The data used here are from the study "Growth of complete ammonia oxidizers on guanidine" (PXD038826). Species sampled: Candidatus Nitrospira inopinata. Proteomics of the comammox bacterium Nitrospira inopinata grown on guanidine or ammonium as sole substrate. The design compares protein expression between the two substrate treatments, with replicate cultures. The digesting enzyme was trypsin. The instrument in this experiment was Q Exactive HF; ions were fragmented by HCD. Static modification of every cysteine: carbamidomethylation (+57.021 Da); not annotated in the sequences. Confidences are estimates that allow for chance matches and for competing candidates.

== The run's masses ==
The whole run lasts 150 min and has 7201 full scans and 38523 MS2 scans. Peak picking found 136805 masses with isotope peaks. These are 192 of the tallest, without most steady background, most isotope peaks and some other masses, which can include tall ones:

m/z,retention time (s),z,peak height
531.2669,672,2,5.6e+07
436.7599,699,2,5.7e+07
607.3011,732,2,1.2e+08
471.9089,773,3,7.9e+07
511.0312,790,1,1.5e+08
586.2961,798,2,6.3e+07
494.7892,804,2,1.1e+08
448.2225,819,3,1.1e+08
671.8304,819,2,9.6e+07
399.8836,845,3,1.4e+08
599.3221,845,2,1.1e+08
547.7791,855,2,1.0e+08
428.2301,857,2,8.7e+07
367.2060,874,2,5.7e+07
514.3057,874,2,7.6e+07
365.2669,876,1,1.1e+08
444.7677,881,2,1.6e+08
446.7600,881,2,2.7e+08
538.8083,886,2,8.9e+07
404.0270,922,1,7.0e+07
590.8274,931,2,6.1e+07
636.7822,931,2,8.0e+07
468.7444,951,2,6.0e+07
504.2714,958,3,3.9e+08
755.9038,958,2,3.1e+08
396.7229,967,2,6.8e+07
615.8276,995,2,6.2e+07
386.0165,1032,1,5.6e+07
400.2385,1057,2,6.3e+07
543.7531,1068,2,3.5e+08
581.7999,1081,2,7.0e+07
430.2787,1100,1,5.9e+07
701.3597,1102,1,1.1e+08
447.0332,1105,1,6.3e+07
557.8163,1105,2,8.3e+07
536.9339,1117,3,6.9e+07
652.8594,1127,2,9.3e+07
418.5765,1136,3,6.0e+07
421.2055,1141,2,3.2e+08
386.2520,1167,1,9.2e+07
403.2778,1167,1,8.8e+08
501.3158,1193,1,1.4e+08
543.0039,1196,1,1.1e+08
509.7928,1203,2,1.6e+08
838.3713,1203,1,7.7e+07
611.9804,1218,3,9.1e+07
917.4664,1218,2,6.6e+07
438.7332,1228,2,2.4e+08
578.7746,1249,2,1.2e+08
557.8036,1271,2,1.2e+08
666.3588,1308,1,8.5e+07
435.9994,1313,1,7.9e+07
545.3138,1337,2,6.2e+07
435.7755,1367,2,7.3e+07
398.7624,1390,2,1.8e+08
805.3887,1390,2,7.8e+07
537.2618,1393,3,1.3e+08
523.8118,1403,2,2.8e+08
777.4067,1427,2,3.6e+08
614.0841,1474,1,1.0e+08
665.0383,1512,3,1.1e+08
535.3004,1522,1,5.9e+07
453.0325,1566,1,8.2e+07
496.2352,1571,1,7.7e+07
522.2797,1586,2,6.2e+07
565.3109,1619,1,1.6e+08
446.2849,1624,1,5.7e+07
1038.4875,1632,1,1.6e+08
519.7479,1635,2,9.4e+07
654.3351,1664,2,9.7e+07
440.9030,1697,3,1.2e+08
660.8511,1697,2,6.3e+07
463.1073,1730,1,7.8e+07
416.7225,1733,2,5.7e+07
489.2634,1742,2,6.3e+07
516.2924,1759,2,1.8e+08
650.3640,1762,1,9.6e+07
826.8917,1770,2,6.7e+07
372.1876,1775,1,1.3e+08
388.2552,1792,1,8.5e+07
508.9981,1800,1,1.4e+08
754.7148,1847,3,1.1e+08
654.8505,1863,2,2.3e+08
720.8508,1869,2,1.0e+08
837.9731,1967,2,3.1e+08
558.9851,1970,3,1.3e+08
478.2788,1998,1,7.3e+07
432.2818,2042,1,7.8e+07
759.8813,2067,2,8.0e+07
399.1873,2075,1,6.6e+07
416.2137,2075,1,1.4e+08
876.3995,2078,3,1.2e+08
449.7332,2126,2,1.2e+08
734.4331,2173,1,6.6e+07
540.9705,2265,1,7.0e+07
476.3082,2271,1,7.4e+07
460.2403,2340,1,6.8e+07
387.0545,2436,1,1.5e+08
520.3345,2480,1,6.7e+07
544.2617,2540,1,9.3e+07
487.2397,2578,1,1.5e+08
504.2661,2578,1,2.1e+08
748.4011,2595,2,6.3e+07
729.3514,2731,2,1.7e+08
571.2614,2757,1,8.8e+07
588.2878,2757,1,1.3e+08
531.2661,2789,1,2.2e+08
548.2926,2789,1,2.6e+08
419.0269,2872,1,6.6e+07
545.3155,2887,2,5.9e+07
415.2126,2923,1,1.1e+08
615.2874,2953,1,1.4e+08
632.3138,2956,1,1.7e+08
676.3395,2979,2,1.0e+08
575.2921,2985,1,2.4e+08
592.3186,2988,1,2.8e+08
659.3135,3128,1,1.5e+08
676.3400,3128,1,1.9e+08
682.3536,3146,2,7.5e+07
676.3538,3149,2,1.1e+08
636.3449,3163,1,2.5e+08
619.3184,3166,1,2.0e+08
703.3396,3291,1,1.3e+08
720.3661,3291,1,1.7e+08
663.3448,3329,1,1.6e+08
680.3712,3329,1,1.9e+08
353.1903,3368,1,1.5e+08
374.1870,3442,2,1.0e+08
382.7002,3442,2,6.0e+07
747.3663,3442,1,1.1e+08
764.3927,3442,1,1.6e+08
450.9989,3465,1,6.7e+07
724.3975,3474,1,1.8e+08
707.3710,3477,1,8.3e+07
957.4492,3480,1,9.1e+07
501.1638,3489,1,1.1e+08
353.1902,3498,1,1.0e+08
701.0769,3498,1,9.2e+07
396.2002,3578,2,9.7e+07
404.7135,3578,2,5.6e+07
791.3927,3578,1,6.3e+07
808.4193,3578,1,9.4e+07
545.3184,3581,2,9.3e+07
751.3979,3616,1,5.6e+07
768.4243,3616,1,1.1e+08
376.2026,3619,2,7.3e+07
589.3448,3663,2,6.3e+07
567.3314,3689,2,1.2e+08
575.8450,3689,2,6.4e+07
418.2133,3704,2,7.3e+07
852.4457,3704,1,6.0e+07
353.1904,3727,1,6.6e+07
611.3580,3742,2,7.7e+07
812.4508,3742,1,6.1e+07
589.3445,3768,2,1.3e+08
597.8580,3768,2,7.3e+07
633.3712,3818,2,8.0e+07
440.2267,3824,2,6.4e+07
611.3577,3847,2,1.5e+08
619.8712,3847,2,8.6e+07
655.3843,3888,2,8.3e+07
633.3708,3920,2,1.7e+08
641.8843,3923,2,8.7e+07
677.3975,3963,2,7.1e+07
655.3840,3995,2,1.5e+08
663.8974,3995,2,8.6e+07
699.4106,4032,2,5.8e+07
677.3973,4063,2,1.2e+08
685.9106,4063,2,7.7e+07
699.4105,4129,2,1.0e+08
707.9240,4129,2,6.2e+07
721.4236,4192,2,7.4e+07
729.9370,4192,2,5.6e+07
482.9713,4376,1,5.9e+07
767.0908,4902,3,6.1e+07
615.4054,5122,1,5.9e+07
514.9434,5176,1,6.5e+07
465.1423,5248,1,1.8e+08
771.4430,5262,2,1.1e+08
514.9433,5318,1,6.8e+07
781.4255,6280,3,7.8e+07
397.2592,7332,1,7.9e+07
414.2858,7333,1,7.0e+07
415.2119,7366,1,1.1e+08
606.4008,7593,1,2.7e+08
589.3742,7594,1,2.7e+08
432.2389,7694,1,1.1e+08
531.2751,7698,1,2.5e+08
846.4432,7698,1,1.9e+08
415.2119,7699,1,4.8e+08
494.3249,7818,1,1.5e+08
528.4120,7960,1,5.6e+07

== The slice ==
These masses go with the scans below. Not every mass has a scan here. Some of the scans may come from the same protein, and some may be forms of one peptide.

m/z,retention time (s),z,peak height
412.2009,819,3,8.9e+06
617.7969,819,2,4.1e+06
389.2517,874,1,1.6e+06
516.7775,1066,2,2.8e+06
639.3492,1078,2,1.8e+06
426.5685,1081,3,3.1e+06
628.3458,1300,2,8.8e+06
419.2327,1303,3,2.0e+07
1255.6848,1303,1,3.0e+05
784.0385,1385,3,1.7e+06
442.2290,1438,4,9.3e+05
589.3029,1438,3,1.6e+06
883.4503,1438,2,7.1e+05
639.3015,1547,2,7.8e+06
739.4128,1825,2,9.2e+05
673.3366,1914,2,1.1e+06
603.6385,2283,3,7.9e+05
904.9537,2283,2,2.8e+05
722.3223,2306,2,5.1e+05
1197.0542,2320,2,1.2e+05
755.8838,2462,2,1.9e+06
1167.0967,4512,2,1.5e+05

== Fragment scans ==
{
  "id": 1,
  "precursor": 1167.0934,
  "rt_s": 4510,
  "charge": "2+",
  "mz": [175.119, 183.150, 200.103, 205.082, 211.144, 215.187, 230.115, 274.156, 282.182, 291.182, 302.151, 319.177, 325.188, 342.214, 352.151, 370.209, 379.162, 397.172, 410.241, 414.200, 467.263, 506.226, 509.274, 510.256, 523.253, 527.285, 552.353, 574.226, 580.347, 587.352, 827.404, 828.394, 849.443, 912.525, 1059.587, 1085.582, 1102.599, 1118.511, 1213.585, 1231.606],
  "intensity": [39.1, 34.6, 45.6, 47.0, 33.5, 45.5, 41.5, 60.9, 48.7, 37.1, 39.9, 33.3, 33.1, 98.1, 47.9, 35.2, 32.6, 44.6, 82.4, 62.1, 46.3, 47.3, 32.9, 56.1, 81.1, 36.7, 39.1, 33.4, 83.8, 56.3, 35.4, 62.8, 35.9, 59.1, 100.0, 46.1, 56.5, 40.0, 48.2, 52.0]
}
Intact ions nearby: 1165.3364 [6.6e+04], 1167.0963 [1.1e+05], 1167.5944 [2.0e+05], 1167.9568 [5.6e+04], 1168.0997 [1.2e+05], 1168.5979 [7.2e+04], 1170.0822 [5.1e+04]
Fragment ions: 205.08 -> y2, 230.12 -> b2, 282.18 -> internal PLA, 342.21 -> internal GIK[Carbamyl], 352.15 -> y3, 370.21 -> internal LAQG, 410.24 -> internal PLAQ, 414.20 -> b4-H2O, 467.26 -> internal PLAQG, 506.23 -> y4-NH3, 523.25 -> y4, 527.29 -> b5-H2O, 580.35 -> internal PLAQGI, 827.40 -> b7-H2O, 828.39 -> b7-NH3, 1102.60 -> y10, 1118.51 -> b10, 1213.59 -> b11-H2O, 1231.61 -> b11
Possible identities: {"QTTTINWSADLPLAQGIK[Carbamyl]FGE": "40%"}

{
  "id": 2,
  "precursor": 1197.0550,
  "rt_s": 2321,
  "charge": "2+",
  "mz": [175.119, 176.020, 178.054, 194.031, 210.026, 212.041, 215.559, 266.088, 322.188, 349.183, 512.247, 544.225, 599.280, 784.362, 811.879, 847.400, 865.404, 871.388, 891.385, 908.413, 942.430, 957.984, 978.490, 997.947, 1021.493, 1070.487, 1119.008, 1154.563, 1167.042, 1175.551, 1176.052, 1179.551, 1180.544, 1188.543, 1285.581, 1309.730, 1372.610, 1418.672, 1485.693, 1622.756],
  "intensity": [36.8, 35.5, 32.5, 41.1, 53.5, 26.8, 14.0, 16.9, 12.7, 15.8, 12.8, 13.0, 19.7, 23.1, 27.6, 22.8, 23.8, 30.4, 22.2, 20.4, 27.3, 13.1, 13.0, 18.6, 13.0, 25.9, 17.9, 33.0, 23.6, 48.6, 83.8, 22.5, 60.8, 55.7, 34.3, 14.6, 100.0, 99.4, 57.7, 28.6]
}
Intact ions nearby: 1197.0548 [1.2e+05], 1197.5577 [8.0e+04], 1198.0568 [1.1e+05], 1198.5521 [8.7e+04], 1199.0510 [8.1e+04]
Fragment ions: 175.12 -> y1, 322.19 -> internal AHL, 349.18 -> y3, 512.25 -> y4, 599.28 -> y5, 784.36 -> y7, 811.88 -> y15^2, 847.40 -> y16^2, 871.39 -> y8, 908.41 -> b8, 942.43 -> y9, 997.95 -> y19^2, 1021.49 -> b9, 1070.49 -> y10, 1119.01 -> y21^2, 1180.54 -> y11-H2O, 1188.54 -> precursor-NH3^2, 1285.58 -> y12, 1372.61 -> y13, 1485.69 -> y14, 1622.76 -> y15
Possible identities: {"[Carbamyl]-LLEGEDAHLSSQQASGQSYSSR": "75%"}

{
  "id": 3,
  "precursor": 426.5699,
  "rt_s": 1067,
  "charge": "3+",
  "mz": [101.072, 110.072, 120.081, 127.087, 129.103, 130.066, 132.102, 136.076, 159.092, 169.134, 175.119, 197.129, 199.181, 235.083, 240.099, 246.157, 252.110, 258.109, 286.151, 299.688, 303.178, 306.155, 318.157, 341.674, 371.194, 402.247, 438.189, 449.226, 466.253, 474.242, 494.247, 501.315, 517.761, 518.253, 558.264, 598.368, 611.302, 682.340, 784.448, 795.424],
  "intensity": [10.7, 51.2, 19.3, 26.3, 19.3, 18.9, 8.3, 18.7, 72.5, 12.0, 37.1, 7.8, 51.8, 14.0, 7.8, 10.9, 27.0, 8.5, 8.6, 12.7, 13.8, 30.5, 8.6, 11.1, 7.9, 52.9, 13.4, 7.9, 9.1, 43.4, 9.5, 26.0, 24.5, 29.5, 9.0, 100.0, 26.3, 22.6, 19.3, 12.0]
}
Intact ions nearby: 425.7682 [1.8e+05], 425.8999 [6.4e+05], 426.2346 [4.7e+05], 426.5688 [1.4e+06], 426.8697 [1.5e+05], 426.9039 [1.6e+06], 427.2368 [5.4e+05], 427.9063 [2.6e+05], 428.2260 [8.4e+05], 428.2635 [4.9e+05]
Fragment ions: 101.07 -> immonium Q, 110.07 -> immonium H, 159.09 -> immonium W, 169.13 -> internal PV-CO, 175.12 -> y1, 197.13 -> internal PV, 252.11 -> internal NH, 286.15 -> y2-NH3, 299.69 -> y5^2, 303.18 -> y2, 402.25 -> y3, 438.19 -> internal NHW, 466.25 -> a4, 494.25 -> b4, 501.32 -> y4, 598.37 -> y5, 784.45 -> y6
Possible identities: {"AK[Carbamyl]NHWPVVQR": "85%"}

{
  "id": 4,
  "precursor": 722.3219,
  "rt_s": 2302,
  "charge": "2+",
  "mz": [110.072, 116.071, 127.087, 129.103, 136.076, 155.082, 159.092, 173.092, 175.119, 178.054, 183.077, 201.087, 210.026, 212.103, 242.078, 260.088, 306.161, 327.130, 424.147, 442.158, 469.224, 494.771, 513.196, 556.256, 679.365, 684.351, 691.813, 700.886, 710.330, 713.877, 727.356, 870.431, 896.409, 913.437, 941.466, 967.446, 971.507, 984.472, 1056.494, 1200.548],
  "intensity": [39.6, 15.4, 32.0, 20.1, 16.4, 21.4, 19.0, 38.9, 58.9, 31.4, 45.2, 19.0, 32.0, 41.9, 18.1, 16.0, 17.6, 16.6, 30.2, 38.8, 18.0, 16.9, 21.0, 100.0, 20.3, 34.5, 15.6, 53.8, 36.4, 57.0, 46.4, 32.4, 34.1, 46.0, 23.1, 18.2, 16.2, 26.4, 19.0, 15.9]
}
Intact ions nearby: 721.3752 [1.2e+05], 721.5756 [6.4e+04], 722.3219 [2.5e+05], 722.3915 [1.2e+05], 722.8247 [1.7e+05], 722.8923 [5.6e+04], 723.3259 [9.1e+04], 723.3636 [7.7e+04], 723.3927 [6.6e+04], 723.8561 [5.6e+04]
Fragment ions: 136.08 -> immonium Y, 159.09 -> immonium W, 173.09 -> a2, 175.12 -> y1, 183.08 -> b2-H2O, 201.09 -> b2, 242.08 -> internal GSD-H2O, 260.09 -> internal GSD, 306.16 -> y2, 327.13 -> b4-H2O, 442.16 -> b5-H2O, 469.22 -> y3, 513.20 -> b6-H2O, 556.26 -> y4, 710.33 -> y5-NH3, 727.36 -> y5, 896.41 -> y6-NH3, 913.44 -> y6, 967.45 -> y7-NH3, 984.47 -> y7
Possible identities: {"EAGSDAWK[Carbamyl]SYMR": "90%"}

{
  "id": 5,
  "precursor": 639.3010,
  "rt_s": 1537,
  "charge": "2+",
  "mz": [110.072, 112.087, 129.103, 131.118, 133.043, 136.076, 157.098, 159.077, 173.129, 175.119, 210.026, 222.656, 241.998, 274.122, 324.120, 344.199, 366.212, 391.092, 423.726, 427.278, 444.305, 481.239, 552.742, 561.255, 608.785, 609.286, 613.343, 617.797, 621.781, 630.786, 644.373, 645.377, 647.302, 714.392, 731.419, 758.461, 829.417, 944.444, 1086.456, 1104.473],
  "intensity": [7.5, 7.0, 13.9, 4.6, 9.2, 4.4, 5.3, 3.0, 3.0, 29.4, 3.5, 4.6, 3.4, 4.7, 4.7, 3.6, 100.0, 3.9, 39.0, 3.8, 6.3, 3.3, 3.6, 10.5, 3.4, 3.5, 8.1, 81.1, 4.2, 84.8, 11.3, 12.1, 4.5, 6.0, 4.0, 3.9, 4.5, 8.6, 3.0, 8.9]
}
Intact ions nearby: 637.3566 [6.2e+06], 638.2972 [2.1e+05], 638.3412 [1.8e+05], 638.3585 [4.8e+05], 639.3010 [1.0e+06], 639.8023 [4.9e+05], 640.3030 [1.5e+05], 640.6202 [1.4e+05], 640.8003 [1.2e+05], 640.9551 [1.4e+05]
Fragment ions: 112.09 -> immonium R-NH3, 129.10 -> a1, 133.04 -> immonium C(cam), 157.10 -> b1, 159.08 -> internal TG, 175.12 -> y1, 366.21 -> y6^2, 391.09 -> internal CDD, 423.73 -> y7^2, 427.28 -> y3-NH3, 444.31 -> y3, 481.24 -> y8^2, 552.74 -> y9-NH3^2, 561.26 -> y9^2, 613.34 -> y5-NH3, 630.79 -> precursor-NH3^2, 714.39 -> y6-NH3, 731.42 -> y6, 829.42 -> y7-NH3, 944.44 -> y8-NH3, 1086.46 -> b9-NH3, 1104.47 -> y9-NH3
Possible identities: {"[Carbamyl]-LCDDTGELRR": "85%"}

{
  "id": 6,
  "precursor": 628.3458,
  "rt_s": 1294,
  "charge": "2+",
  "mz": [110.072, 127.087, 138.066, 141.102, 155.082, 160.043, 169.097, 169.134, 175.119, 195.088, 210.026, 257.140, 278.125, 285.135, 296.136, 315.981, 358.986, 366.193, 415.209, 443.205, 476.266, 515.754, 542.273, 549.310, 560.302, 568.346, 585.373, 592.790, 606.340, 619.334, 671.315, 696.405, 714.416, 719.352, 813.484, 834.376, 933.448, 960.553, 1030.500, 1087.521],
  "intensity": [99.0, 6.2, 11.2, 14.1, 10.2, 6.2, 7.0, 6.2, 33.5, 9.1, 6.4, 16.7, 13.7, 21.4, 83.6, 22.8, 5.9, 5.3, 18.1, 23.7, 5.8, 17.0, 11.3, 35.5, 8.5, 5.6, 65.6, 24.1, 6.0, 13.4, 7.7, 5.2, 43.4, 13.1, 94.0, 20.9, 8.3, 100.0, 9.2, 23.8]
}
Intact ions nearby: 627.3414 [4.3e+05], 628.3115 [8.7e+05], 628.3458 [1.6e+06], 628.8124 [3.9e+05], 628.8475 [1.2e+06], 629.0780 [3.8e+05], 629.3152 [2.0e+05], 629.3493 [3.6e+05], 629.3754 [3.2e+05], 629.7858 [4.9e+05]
Fragment ions: 110.07 -> immonium H, 175.12 -> y1, 195.09 -> internal GH, 257.14 -> internal HF-CO, 278.13 -> b3-H2O, 285.14 -> internal HF, 296.14 -> b3, 415.21 -> a4, 443.21 -> b4, 542.27 -> b5, 549.31 -> y9^2, 568.35 -> y5-NH3, 585.37 -> y5, 619.33 -> precursor-H2O^2, 671.32 -> b6, 696.41 -> y6-H2O, 714.42 -> y6, 813.48 -> y7, 960.55 -> y8
Possible identities: {"TGHFVEPTIVR": "99%"}
Probably co-isolated: APGPVDNEVMAR, 2+, precursor 628.31. Ions: 169.10 -> b2, 476.27 -> y4, 719.35 -> y6, 834.38 -> y7, 933.45 -> y8, 1030.50 -> y9, 1087.52 -> y10

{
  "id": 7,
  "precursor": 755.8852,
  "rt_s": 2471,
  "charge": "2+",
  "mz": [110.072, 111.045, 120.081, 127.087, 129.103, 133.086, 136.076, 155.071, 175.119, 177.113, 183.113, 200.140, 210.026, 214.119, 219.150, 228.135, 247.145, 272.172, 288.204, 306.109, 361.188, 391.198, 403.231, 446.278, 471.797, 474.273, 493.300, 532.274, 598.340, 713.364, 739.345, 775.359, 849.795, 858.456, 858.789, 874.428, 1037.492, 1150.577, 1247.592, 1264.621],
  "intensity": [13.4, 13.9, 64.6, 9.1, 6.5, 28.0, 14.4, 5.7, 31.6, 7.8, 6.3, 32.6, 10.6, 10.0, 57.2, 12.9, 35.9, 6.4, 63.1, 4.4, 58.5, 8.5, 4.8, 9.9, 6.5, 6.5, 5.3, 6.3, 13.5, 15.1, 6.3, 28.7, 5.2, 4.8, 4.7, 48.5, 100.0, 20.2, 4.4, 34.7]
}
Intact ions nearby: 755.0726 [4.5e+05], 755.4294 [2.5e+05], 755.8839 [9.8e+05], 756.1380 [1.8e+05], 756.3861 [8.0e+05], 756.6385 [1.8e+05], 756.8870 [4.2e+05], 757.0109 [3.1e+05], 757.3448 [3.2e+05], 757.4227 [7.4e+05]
Fragment ions: 120.08 -> immonium F, 136.08 -> immonium Y, 175.12 -> y1, 200.14 -> internal NI-CO, 214.12 -> internal VN, 219.15 -> a2, 228.14 -> internal NI, 247.15 -> b2, 288.20 -> y2, 361.19 -> b3, 391.20 -> internal NIY, 403.23 -> y3, 446.28 -> a4, 474.27 -> b4, 532.27 -> y4, 775.36 -> y6, 874.43 -> y7, 1037.49 -> y8, 1150.58 -> y9, 1247.59 -> y10-NH3, 1264.62 -> y10
Possible identities: {"FVNIYVNEEDIR": "99%"}

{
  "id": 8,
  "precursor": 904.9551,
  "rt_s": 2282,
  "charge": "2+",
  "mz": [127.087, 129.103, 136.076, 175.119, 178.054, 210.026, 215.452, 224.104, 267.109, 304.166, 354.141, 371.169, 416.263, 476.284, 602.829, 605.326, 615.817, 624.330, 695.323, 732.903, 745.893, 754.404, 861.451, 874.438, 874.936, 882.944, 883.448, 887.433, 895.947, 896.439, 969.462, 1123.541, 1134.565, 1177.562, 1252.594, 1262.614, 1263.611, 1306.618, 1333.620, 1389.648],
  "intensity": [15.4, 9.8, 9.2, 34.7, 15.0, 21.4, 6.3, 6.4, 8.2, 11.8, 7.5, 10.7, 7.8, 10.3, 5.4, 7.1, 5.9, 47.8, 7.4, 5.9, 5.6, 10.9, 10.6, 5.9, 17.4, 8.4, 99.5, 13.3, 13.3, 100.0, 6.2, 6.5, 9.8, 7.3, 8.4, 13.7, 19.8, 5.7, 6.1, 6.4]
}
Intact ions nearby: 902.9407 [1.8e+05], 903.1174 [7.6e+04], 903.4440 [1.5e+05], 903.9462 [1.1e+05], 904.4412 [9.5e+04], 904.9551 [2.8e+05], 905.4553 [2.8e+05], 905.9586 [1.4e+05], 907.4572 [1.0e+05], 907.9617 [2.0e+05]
Fragment ions: 129.10 -> a1, 136.08 -> immonium Y, 175.12 -> y1, 304.17 -> b2, 354.14 -> internal HES, 476.28 -> y4, 605.33 -> y5, 695.32 -> y11-NH3^2, 895.95 -> precursor-H2O^2, 896.44 -> precursor-NH3^2, 1123.54 -> y9-NH3, 1252.59 -> y10-NH3, 1333.62 -> b10, 1389.65 -> y11-NH3
Possible identities: {"[Carbamyl]-LFVHESRYEELTSR": "35%"}

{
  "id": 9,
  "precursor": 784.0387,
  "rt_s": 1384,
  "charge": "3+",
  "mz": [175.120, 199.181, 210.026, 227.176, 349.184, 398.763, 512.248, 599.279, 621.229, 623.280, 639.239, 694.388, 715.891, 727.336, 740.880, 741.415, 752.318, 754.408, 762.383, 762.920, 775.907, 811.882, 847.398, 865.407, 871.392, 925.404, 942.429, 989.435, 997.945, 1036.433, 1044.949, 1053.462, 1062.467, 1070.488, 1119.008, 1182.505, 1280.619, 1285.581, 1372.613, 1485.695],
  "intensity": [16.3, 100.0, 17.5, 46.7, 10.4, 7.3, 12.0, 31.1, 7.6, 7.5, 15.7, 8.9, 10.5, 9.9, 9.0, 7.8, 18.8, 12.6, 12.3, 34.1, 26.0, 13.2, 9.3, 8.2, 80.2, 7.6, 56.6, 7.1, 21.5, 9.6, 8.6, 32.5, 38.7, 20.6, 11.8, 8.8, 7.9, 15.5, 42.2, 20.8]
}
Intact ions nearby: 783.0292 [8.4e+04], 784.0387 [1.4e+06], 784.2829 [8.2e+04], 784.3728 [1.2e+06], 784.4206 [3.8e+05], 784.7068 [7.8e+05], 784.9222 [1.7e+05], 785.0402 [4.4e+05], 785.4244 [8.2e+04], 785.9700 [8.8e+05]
Fragment ions: 175.12 -> y1, 199.18 -> a2, 227.18 -> b2, 349.18 -> y3, 512.25 -> y4, 599.28 -> y5, 727.34 -> y6, 811.88 -> y15^2, 847.40 -> y16^2, 865.41 -> b8, 871.39 -> y8, 925.40 -> y9-NH3, 942.43 -> y9, 989.44 -> y19-NH3^2, 997.95 -> y19^2, 1053.46 -> y10-NH3, 1062.47 -> y20^2, 1070.49 -> y10, 1119.01 -> y21^2, 1280.62 -> b12, 1285.58 -> y12, 1372.61 -> y13, 1485.70 -> y14
Possible identities: {"LLEGEDAHLSSQQASGQSYSSR": "99%"}

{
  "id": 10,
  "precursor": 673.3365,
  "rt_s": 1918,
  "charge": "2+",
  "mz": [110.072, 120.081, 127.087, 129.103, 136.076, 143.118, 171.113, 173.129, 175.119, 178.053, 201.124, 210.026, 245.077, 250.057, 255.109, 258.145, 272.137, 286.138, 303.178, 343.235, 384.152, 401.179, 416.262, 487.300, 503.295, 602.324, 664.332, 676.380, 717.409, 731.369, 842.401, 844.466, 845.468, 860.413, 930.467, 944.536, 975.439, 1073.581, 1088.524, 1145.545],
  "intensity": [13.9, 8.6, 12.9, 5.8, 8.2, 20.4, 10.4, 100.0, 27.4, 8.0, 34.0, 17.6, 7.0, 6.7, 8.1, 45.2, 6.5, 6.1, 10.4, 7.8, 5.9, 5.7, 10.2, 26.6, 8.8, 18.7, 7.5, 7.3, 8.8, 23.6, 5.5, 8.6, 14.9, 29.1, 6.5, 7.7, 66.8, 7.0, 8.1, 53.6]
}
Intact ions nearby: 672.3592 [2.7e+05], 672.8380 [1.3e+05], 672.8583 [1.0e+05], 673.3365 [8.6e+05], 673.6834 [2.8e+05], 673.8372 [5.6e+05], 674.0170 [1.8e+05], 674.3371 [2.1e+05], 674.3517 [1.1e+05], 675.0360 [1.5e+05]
Fragment ions: 143.12 -> internal LG-CO, 171.11 -> internal LG, 173.13 -> a2, 175.12 -> y1, 201.12 -> b2, 245.08 -> internal DE, 258.15 -> b3, 286.14 -> internal GLD, 303.18 -> y2, 416.26 -> y3, 487.30 -> y4, 602.32 -> y5, 664.33 -> precursor-H2O^2, 731.37 -> y6, 842.40 -> y7-H2O, 860.41 -> y7, 975.44 -> y8, 1088.52 -> y9, 1145.55 -> y10
Possible identities: {"SLGLDEEDAIQR": "99%"}

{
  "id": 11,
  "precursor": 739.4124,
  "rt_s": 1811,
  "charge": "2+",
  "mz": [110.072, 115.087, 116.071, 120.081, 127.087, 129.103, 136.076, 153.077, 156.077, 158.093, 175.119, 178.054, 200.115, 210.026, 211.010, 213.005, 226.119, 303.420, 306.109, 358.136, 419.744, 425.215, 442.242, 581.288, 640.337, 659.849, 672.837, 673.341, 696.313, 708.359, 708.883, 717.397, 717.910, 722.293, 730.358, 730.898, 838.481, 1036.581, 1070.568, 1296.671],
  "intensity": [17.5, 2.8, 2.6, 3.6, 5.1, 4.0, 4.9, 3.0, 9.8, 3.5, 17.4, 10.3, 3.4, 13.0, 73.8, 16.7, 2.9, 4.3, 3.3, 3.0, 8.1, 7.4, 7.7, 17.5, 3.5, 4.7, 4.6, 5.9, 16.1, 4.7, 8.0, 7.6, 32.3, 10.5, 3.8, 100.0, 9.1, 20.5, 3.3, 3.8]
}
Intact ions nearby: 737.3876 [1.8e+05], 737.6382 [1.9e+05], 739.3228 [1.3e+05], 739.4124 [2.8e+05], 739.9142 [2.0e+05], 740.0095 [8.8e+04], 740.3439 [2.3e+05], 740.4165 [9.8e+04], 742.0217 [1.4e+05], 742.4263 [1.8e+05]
Fragment ions: 158.09 -> y1-NH3, 175.12 -> y1, 200.12 -> b1, 419.74 -> y8^2, 425.22 -> b3-NH3, 442.24 -> b3, 640.34 -> b5, 730.90 -> precursor-NH3^2, 838.48 -> y8, 1036.58 -> y10
Possible identities: {"[Carbamyl]-RLEPTPPPITASR": "35%"}

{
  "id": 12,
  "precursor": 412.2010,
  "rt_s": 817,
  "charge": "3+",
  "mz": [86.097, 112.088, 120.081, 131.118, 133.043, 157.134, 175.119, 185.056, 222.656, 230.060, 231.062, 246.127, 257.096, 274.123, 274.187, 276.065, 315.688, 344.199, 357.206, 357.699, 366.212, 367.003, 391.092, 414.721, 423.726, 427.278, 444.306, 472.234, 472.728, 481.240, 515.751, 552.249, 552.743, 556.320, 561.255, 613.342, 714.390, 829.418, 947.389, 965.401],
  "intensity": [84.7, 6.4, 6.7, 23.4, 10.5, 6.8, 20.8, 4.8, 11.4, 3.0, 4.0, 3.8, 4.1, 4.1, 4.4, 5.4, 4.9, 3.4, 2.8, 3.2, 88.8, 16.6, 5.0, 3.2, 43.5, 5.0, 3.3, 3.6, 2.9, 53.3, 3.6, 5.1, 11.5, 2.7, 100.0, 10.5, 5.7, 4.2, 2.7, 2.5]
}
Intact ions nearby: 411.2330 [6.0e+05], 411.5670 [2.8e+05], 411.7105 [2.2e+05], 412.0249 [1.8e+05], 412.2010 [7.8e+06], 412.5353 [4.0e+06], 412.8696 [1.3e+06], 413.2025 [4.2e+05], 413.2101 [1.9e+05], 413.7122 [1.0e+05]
Compared with scan 5, this peptide measures about 43.01 Da lighter. Shared peaks include scan 5's y1, y3, y6^2, y7^2, y8^2 and y9^2.
Fragment ions: 86.10 -> immonium L/I, 112.09 -> immonium R-NH3, 133.04 -> immonium C(cam), 175.12 -> y1, 222.66 -> y3^2, 231.06 -> internal DD, 246.13 -> a2, 274.12 -> b2, 276.07 -> internal CD, 315.69 -> y5^2, 357.21 -> y6-H2O^2, 357.70 -> y6-NH3^2, 366.21 -> y6^2, 391.09 -> internal CDD, 414.72 -> y7-H2O^2, 423.73 -> y7^2, 427.28 -> y3-NH3, 444.31 -> y3, 472.23 -> y8-H2O^2, 472.73 -> y8-NH3^2, 481.24 -> y8^2, 552.25 -> y9-H2O^2, 552.74 -> y9-NH3^2, 556.32 -> y4-NH3, 561.26 -> y9^2, 613.34 -> y5-NH3, 714.39 -> y6-NH3, 829.42 -> y7-NH3
Possible identities: {"LCDDTGELRR": "99%"}

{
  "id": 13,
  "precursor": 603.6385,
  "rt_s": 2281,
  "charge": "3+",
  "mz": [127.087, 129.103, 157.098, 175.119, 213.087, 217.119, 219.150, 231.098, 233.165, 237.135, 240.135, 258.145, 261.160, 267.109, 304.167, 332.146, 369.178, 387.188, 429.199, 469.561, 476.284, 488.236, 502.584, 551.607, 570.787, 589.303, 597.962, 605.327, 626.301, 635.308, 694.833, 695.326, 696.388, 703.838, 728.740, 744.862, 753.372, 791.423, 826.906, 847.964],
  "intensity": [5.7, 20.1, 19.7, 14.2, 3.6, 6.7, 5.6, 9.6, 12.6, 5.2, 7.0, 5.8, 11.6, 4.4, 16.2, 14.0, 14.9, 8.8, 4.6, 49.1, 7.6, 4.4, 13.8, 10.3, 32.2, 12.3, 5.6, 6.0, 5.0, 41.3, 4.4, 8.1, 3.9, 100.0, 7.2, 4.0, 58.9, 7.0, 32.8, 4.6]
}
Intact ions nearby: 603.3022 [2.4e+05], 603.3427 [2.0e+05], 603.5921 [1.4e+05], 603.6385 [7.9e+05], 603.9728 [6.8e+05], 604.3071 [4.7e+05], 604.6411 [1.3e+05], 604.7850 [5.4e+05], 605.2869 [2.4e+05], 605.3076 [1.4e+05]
Fragment ions: 129.10 -> a1, 157.10 -> b1, 175.12 -> y1, 237.14 -> internal VH, 267.11 -> internal HE, 304.17 -> b2, 469.56 -> y11^3, 476.28 -> y4, 502.58 -> y12^3, 551.61 -> y13^3, 570.79 -> y9^2, 597.96 -> precursor-NH3^3, 605.33 -> y5, 626.30 -> y10-H2O^2, 635.31 -> y10^2, 694.83 -> y11-H2O^2, 695.33 -> y11-NH3^2, 703.84 -> y11^2, 744.86 -> y12-NH3^2, 753.37 -> y12^2, 826.91 -> y13^2
Possible identities: {"[Carbamyl]-LFVHESRYEELTSR": "85%"}

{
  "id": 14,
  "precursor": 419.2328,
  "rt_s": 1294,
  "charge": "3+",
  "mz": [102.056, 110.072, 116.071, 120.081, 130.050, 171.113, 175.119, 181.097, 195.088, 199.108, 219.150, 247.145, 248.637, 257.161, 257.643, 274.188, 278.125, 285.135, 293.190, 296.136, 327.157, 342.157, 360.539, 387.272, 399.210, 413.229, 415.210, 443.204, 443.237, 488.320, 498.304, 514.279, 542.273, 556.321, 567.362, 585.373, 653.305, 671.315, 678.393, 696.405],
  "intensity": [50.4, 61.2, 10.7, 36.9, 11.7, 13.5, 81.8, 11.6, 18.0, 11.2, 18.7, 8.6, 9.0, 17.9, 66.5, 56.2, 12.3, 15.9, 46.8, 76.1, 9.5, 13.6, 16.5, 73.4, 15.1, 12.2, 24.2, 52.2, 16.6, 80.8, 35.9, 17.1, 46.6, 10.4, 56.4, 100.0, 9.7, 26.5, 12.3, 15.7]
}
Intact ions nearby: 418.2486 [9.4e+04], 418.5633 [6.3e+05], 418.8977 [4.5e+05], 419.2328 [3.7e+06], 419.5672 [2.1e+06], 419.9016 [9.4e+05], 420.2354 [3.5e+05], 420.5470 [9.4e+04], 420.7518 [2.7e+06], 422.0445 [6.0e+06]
The same neutral mass as scan 6, at another charge and at about the same time. Recurring here: that scan's b3, b4, b5, b6, y1 and y5.
Fragment ions: 102.06 -> immonium E, 110.07 -> immonium H, 120.08 -> immonium F, 171.11 -> internal PT-CO, 175.12 -> y1, 181.10 -> internal PT-H2O, 195.09 -> internal GH, 199.11 -> internal PT, 219.15 -> internal FV-CO, 247.15 -> internal FV, 257.16 -> y2-NH3, 274.19 -> y2, 278.13 -> b3-H2O, 285.14 -> internal HF, 293.19 -> y5^2, 296.14 -> b3, 327.16 -> b6-H2O^2, 342.16 -> internal GHF, 387.27 -> y3, 413.23 -> precursor-H2O^3, 415.21 -> a4, 443.20 -> b4, 488.32 -> y4, 514.28 -> a5, 542.27 -> b5, 567.36 -> y5-H2O, 585.37 -> y5, 653.31 -> b6-H2O, 671.32 -> b6, 696.41 -> y6-H2O
Possible identities: {"TGHFVEPTIVR": "99%"}

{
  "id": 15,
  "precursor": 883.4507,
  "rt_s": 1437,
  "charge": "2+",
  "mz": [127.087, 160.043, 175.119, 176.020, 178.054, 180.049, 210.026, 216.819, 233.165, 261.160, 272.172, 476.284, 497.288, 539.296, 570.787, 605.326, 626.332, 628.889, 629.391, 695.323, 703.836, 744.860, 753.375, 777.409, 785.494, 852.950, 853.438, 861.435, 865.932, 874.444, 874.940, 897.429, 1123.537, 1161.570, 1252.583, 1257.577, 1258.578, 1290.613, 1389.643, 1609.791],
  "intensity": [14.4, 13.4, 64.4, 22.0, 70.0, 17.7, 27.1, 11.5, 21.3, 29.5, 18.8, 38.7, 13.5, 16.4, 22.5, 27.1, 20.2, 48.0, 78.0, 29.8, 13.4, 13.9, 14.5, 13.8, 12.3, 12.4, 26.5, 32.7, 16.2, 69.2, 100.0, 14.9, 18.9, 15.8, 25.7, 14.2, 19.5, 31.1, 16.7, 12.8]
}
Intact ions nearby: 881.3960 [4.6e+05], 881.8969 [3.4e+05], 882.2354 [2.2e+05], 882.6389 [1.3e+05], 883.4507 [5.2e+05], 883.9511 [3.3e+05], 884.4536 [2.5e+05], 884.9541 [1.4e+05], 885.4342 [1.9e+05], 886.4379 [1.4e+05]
Compared with scan 13, this peptide measures about 43.01 Da lighter. The peaks in common include that scan's y1, y4, y5, y9^2, y11^2 and y12^2. Moved by the same mass: scan 13's b2 to 261.16.
Fragment ions: 175.12 -> y1, 233.17 -> a2, 261.16 -> b2, 476.28 -> y4, 497.29 -> b4, 570.79 -> y9^2, 605.33 -> y5, 626.33 -> b5, 695.32 -> y11-NH3^2, 703.84 -> y11^2, 744.86 -> y12-NH3^2, 753.38 -> y12^2, 874.44 -> precursor-H2O^2, 874.94 -> precursor-NH3^2, 897.43 -> y7, 1123.54 -> y9-NH3, 1161.57 -> b9, 1252.58 -> y10-NH3, 1290.61 -> b10, 1389.64 -> y11-NH3
Possible identities: {"LFVHESRYEELTSR": "99%"}

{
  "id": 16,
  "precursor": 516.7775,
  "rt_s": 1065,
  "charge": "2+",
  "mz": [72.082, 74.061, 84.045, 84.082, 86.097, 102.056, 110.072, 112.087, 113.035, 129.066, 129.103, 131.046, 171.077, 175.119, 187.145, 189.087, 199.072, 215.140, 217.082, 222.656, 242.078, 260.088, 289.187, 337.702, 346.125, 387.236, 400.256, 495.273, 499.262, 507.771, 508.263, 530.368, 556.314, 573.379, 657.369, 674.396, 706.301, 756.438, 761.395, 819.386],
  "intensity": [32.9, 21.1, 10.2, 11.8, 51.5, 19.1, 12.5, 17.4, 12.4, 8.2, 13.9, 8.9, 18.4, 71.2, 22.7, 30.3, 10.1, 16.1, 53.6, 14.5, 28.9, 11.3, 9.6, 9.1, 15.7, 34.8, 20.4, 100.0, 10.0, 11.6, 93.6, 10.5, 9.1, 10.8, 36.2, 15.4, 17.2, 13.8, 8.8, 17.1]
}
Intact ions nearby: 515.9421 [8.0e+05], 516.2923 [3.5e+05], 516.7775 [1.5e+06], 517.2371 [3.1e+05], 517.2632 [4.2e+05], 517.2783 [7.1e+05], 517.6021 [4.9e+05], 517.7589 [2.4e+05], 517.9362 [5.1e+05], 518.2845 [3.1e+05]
Fragment ions: 72.08 -> immonium V, 74.06 -> immonium T, 84.05 -> immonium E-H2O, 86.10 -> immonium L/I, 102.06 -> immonium E, 112.09 -> immonium R-NH3, 131.05 -> b1, 175.12 -> y1, 242.08 -> b2-H2O, 260.09 -> b2, 337.70 -> y5^2, 387.24 -> y6^2, 507.77 -> precursor-H2O^2, 508.26 -> precursor-NH3^2, 657.37 -> y5-NH3, 674.40 -> y5, 756.44 -> y6-NH3
Possible identities: {"[Carbamyl]-SEVTELRR": "90%"}

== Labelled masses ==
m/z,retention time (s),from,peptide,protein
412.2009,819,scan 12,LCDDTGELRR,Molybdopterin synthase sulfur carrier subunit (A0A0S4KXD4)
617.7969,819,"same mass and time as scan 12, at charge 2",LCDDTGELRR,Molybdopterin synthase sulfur carrier subunit (A0A0S4KXD4)
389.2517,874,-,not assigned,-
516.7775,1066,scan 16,[Carbamyl]-SEVTELRR,"KRT16 of Homo sapiens (or a close relative), a contaminant"
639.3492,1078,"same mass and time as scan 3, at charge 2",AK[Carbamyl]NHWPVVQR,aldehyde dehydrogenase (NAD(+)) (A0A0S4KWV5)
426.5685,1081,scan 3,AK[Carbamyl]NHWPVVQR,aldehyde dehydrogenase (NAD(+)) (A0A0S4KWV5)
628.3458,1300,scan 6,TGHFVEPTIVR,aldehyde dehydrogenase (NAD(+)) (A0A0S4KWV5)
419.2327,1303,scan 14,TGHFVEPTIVR,aldehyde dehydrogenase (NAD(+)) (A0A0S4KWV5)
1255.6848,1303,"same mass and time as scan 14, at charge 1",TGHFVEPTIVR,aldehyde dehydrogenase (NAD(+)) (A0A0S4KWV5)
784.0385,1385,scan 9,LLEGEDAHLSSQQASGQSYSSR,"KRT16 of Homo sapiens (or a close relative), a contaminant"
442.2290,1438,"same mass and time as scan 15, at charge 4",LFVHESRYEELTSR,aldehyde dehydrogenase (NAD(+)) (A0A0S4KWV5)
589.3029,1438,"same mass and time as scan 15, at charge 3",LFVHESRYEELTSR,aldehyde dehydrogenase (NAD(+)) (A0A0S4KWV5)
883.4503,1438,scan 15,LFVHESRYEELTSR,aldehyde dehydrogenase (NAD(+)) (A0A0S4KWV5)
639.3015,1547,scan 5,[Carbamyl]-LCDDTGELRR,Molybdopterin synthase sulfur carrier subunit (A0A0S4KXD4)
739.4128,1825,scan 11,[Carbamyl]-RLEPTPPPITASR (only a guess),"Putative membrane protein (A0A0S4KR61), if the peptide is right"
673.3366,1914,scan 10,SLGLDEEDAIQR,Putative membrane protein (A0A0S4KR61)
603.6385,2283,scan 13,[Carbamyl]-LFVHESRYEELTSR,aldehyde dehydrogenase (NAD(+)) (A0A0S4KWV5)
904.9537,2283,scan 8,[Carbamyl]-LFVHESRYEELTSR (only a guess),"aldehyde dehydrogenase (NAD(+)) (A0A0S4KWV5), if the peptide is right"
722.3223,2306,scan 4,EAGSDAWK[Carbamyl]SYMR,aldehyde dehydrogenase (NAD(+)) (A0A0S4KWV5)
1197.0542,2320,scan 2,[Carbamyl]-LLEGEDAHLSSQQASGQSYSSR (uncertain),"KRT16 of Homo sapiens (or a close relative), a contaminant, if the peptide is right"
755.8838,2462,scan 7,FVNIYVNEEDIR,Molybdopterin synthase sulfur carrier subunit (A0A0S4KXD4)
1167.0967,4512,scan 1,QTTTINWSADLPLAQGIK[Carbamyl]FGE (only a guess),"aldehyde dehydrogenase (NAD(+)) (A0A0S4KWV5), if the peptide is right"

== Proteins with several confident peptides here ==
- Scans 3, 4, 6, 13, 14 and 15: 4 peptides of aldehyde dehydrogenase (NAD(+)) (NITINOP_2690, A0A0S4KWV5, Candidatus Nitrospira). These scans cover residues 306-319, 375-395 and 476-487 of its 509 residues. Scans 1 and 8 may belong here too.
- Scans 5, 7 and 12: 2 peptides of Molybdopterin synthase sulfur carrier subunit (NITINOP_3044, A0A0S4KXD4, Candidatus Nitrospira). These scans cover residues 45-66 of its 90 residues.
- Scans 9 and 16: 2 peptides of Keratin, type I cytoskeletal 16 (KRT16, P08779, Homo sapiens), a common contaminant. These scans cover residues 331-338 and 420-441 of its 473 residues. Scan 2 may belong here too.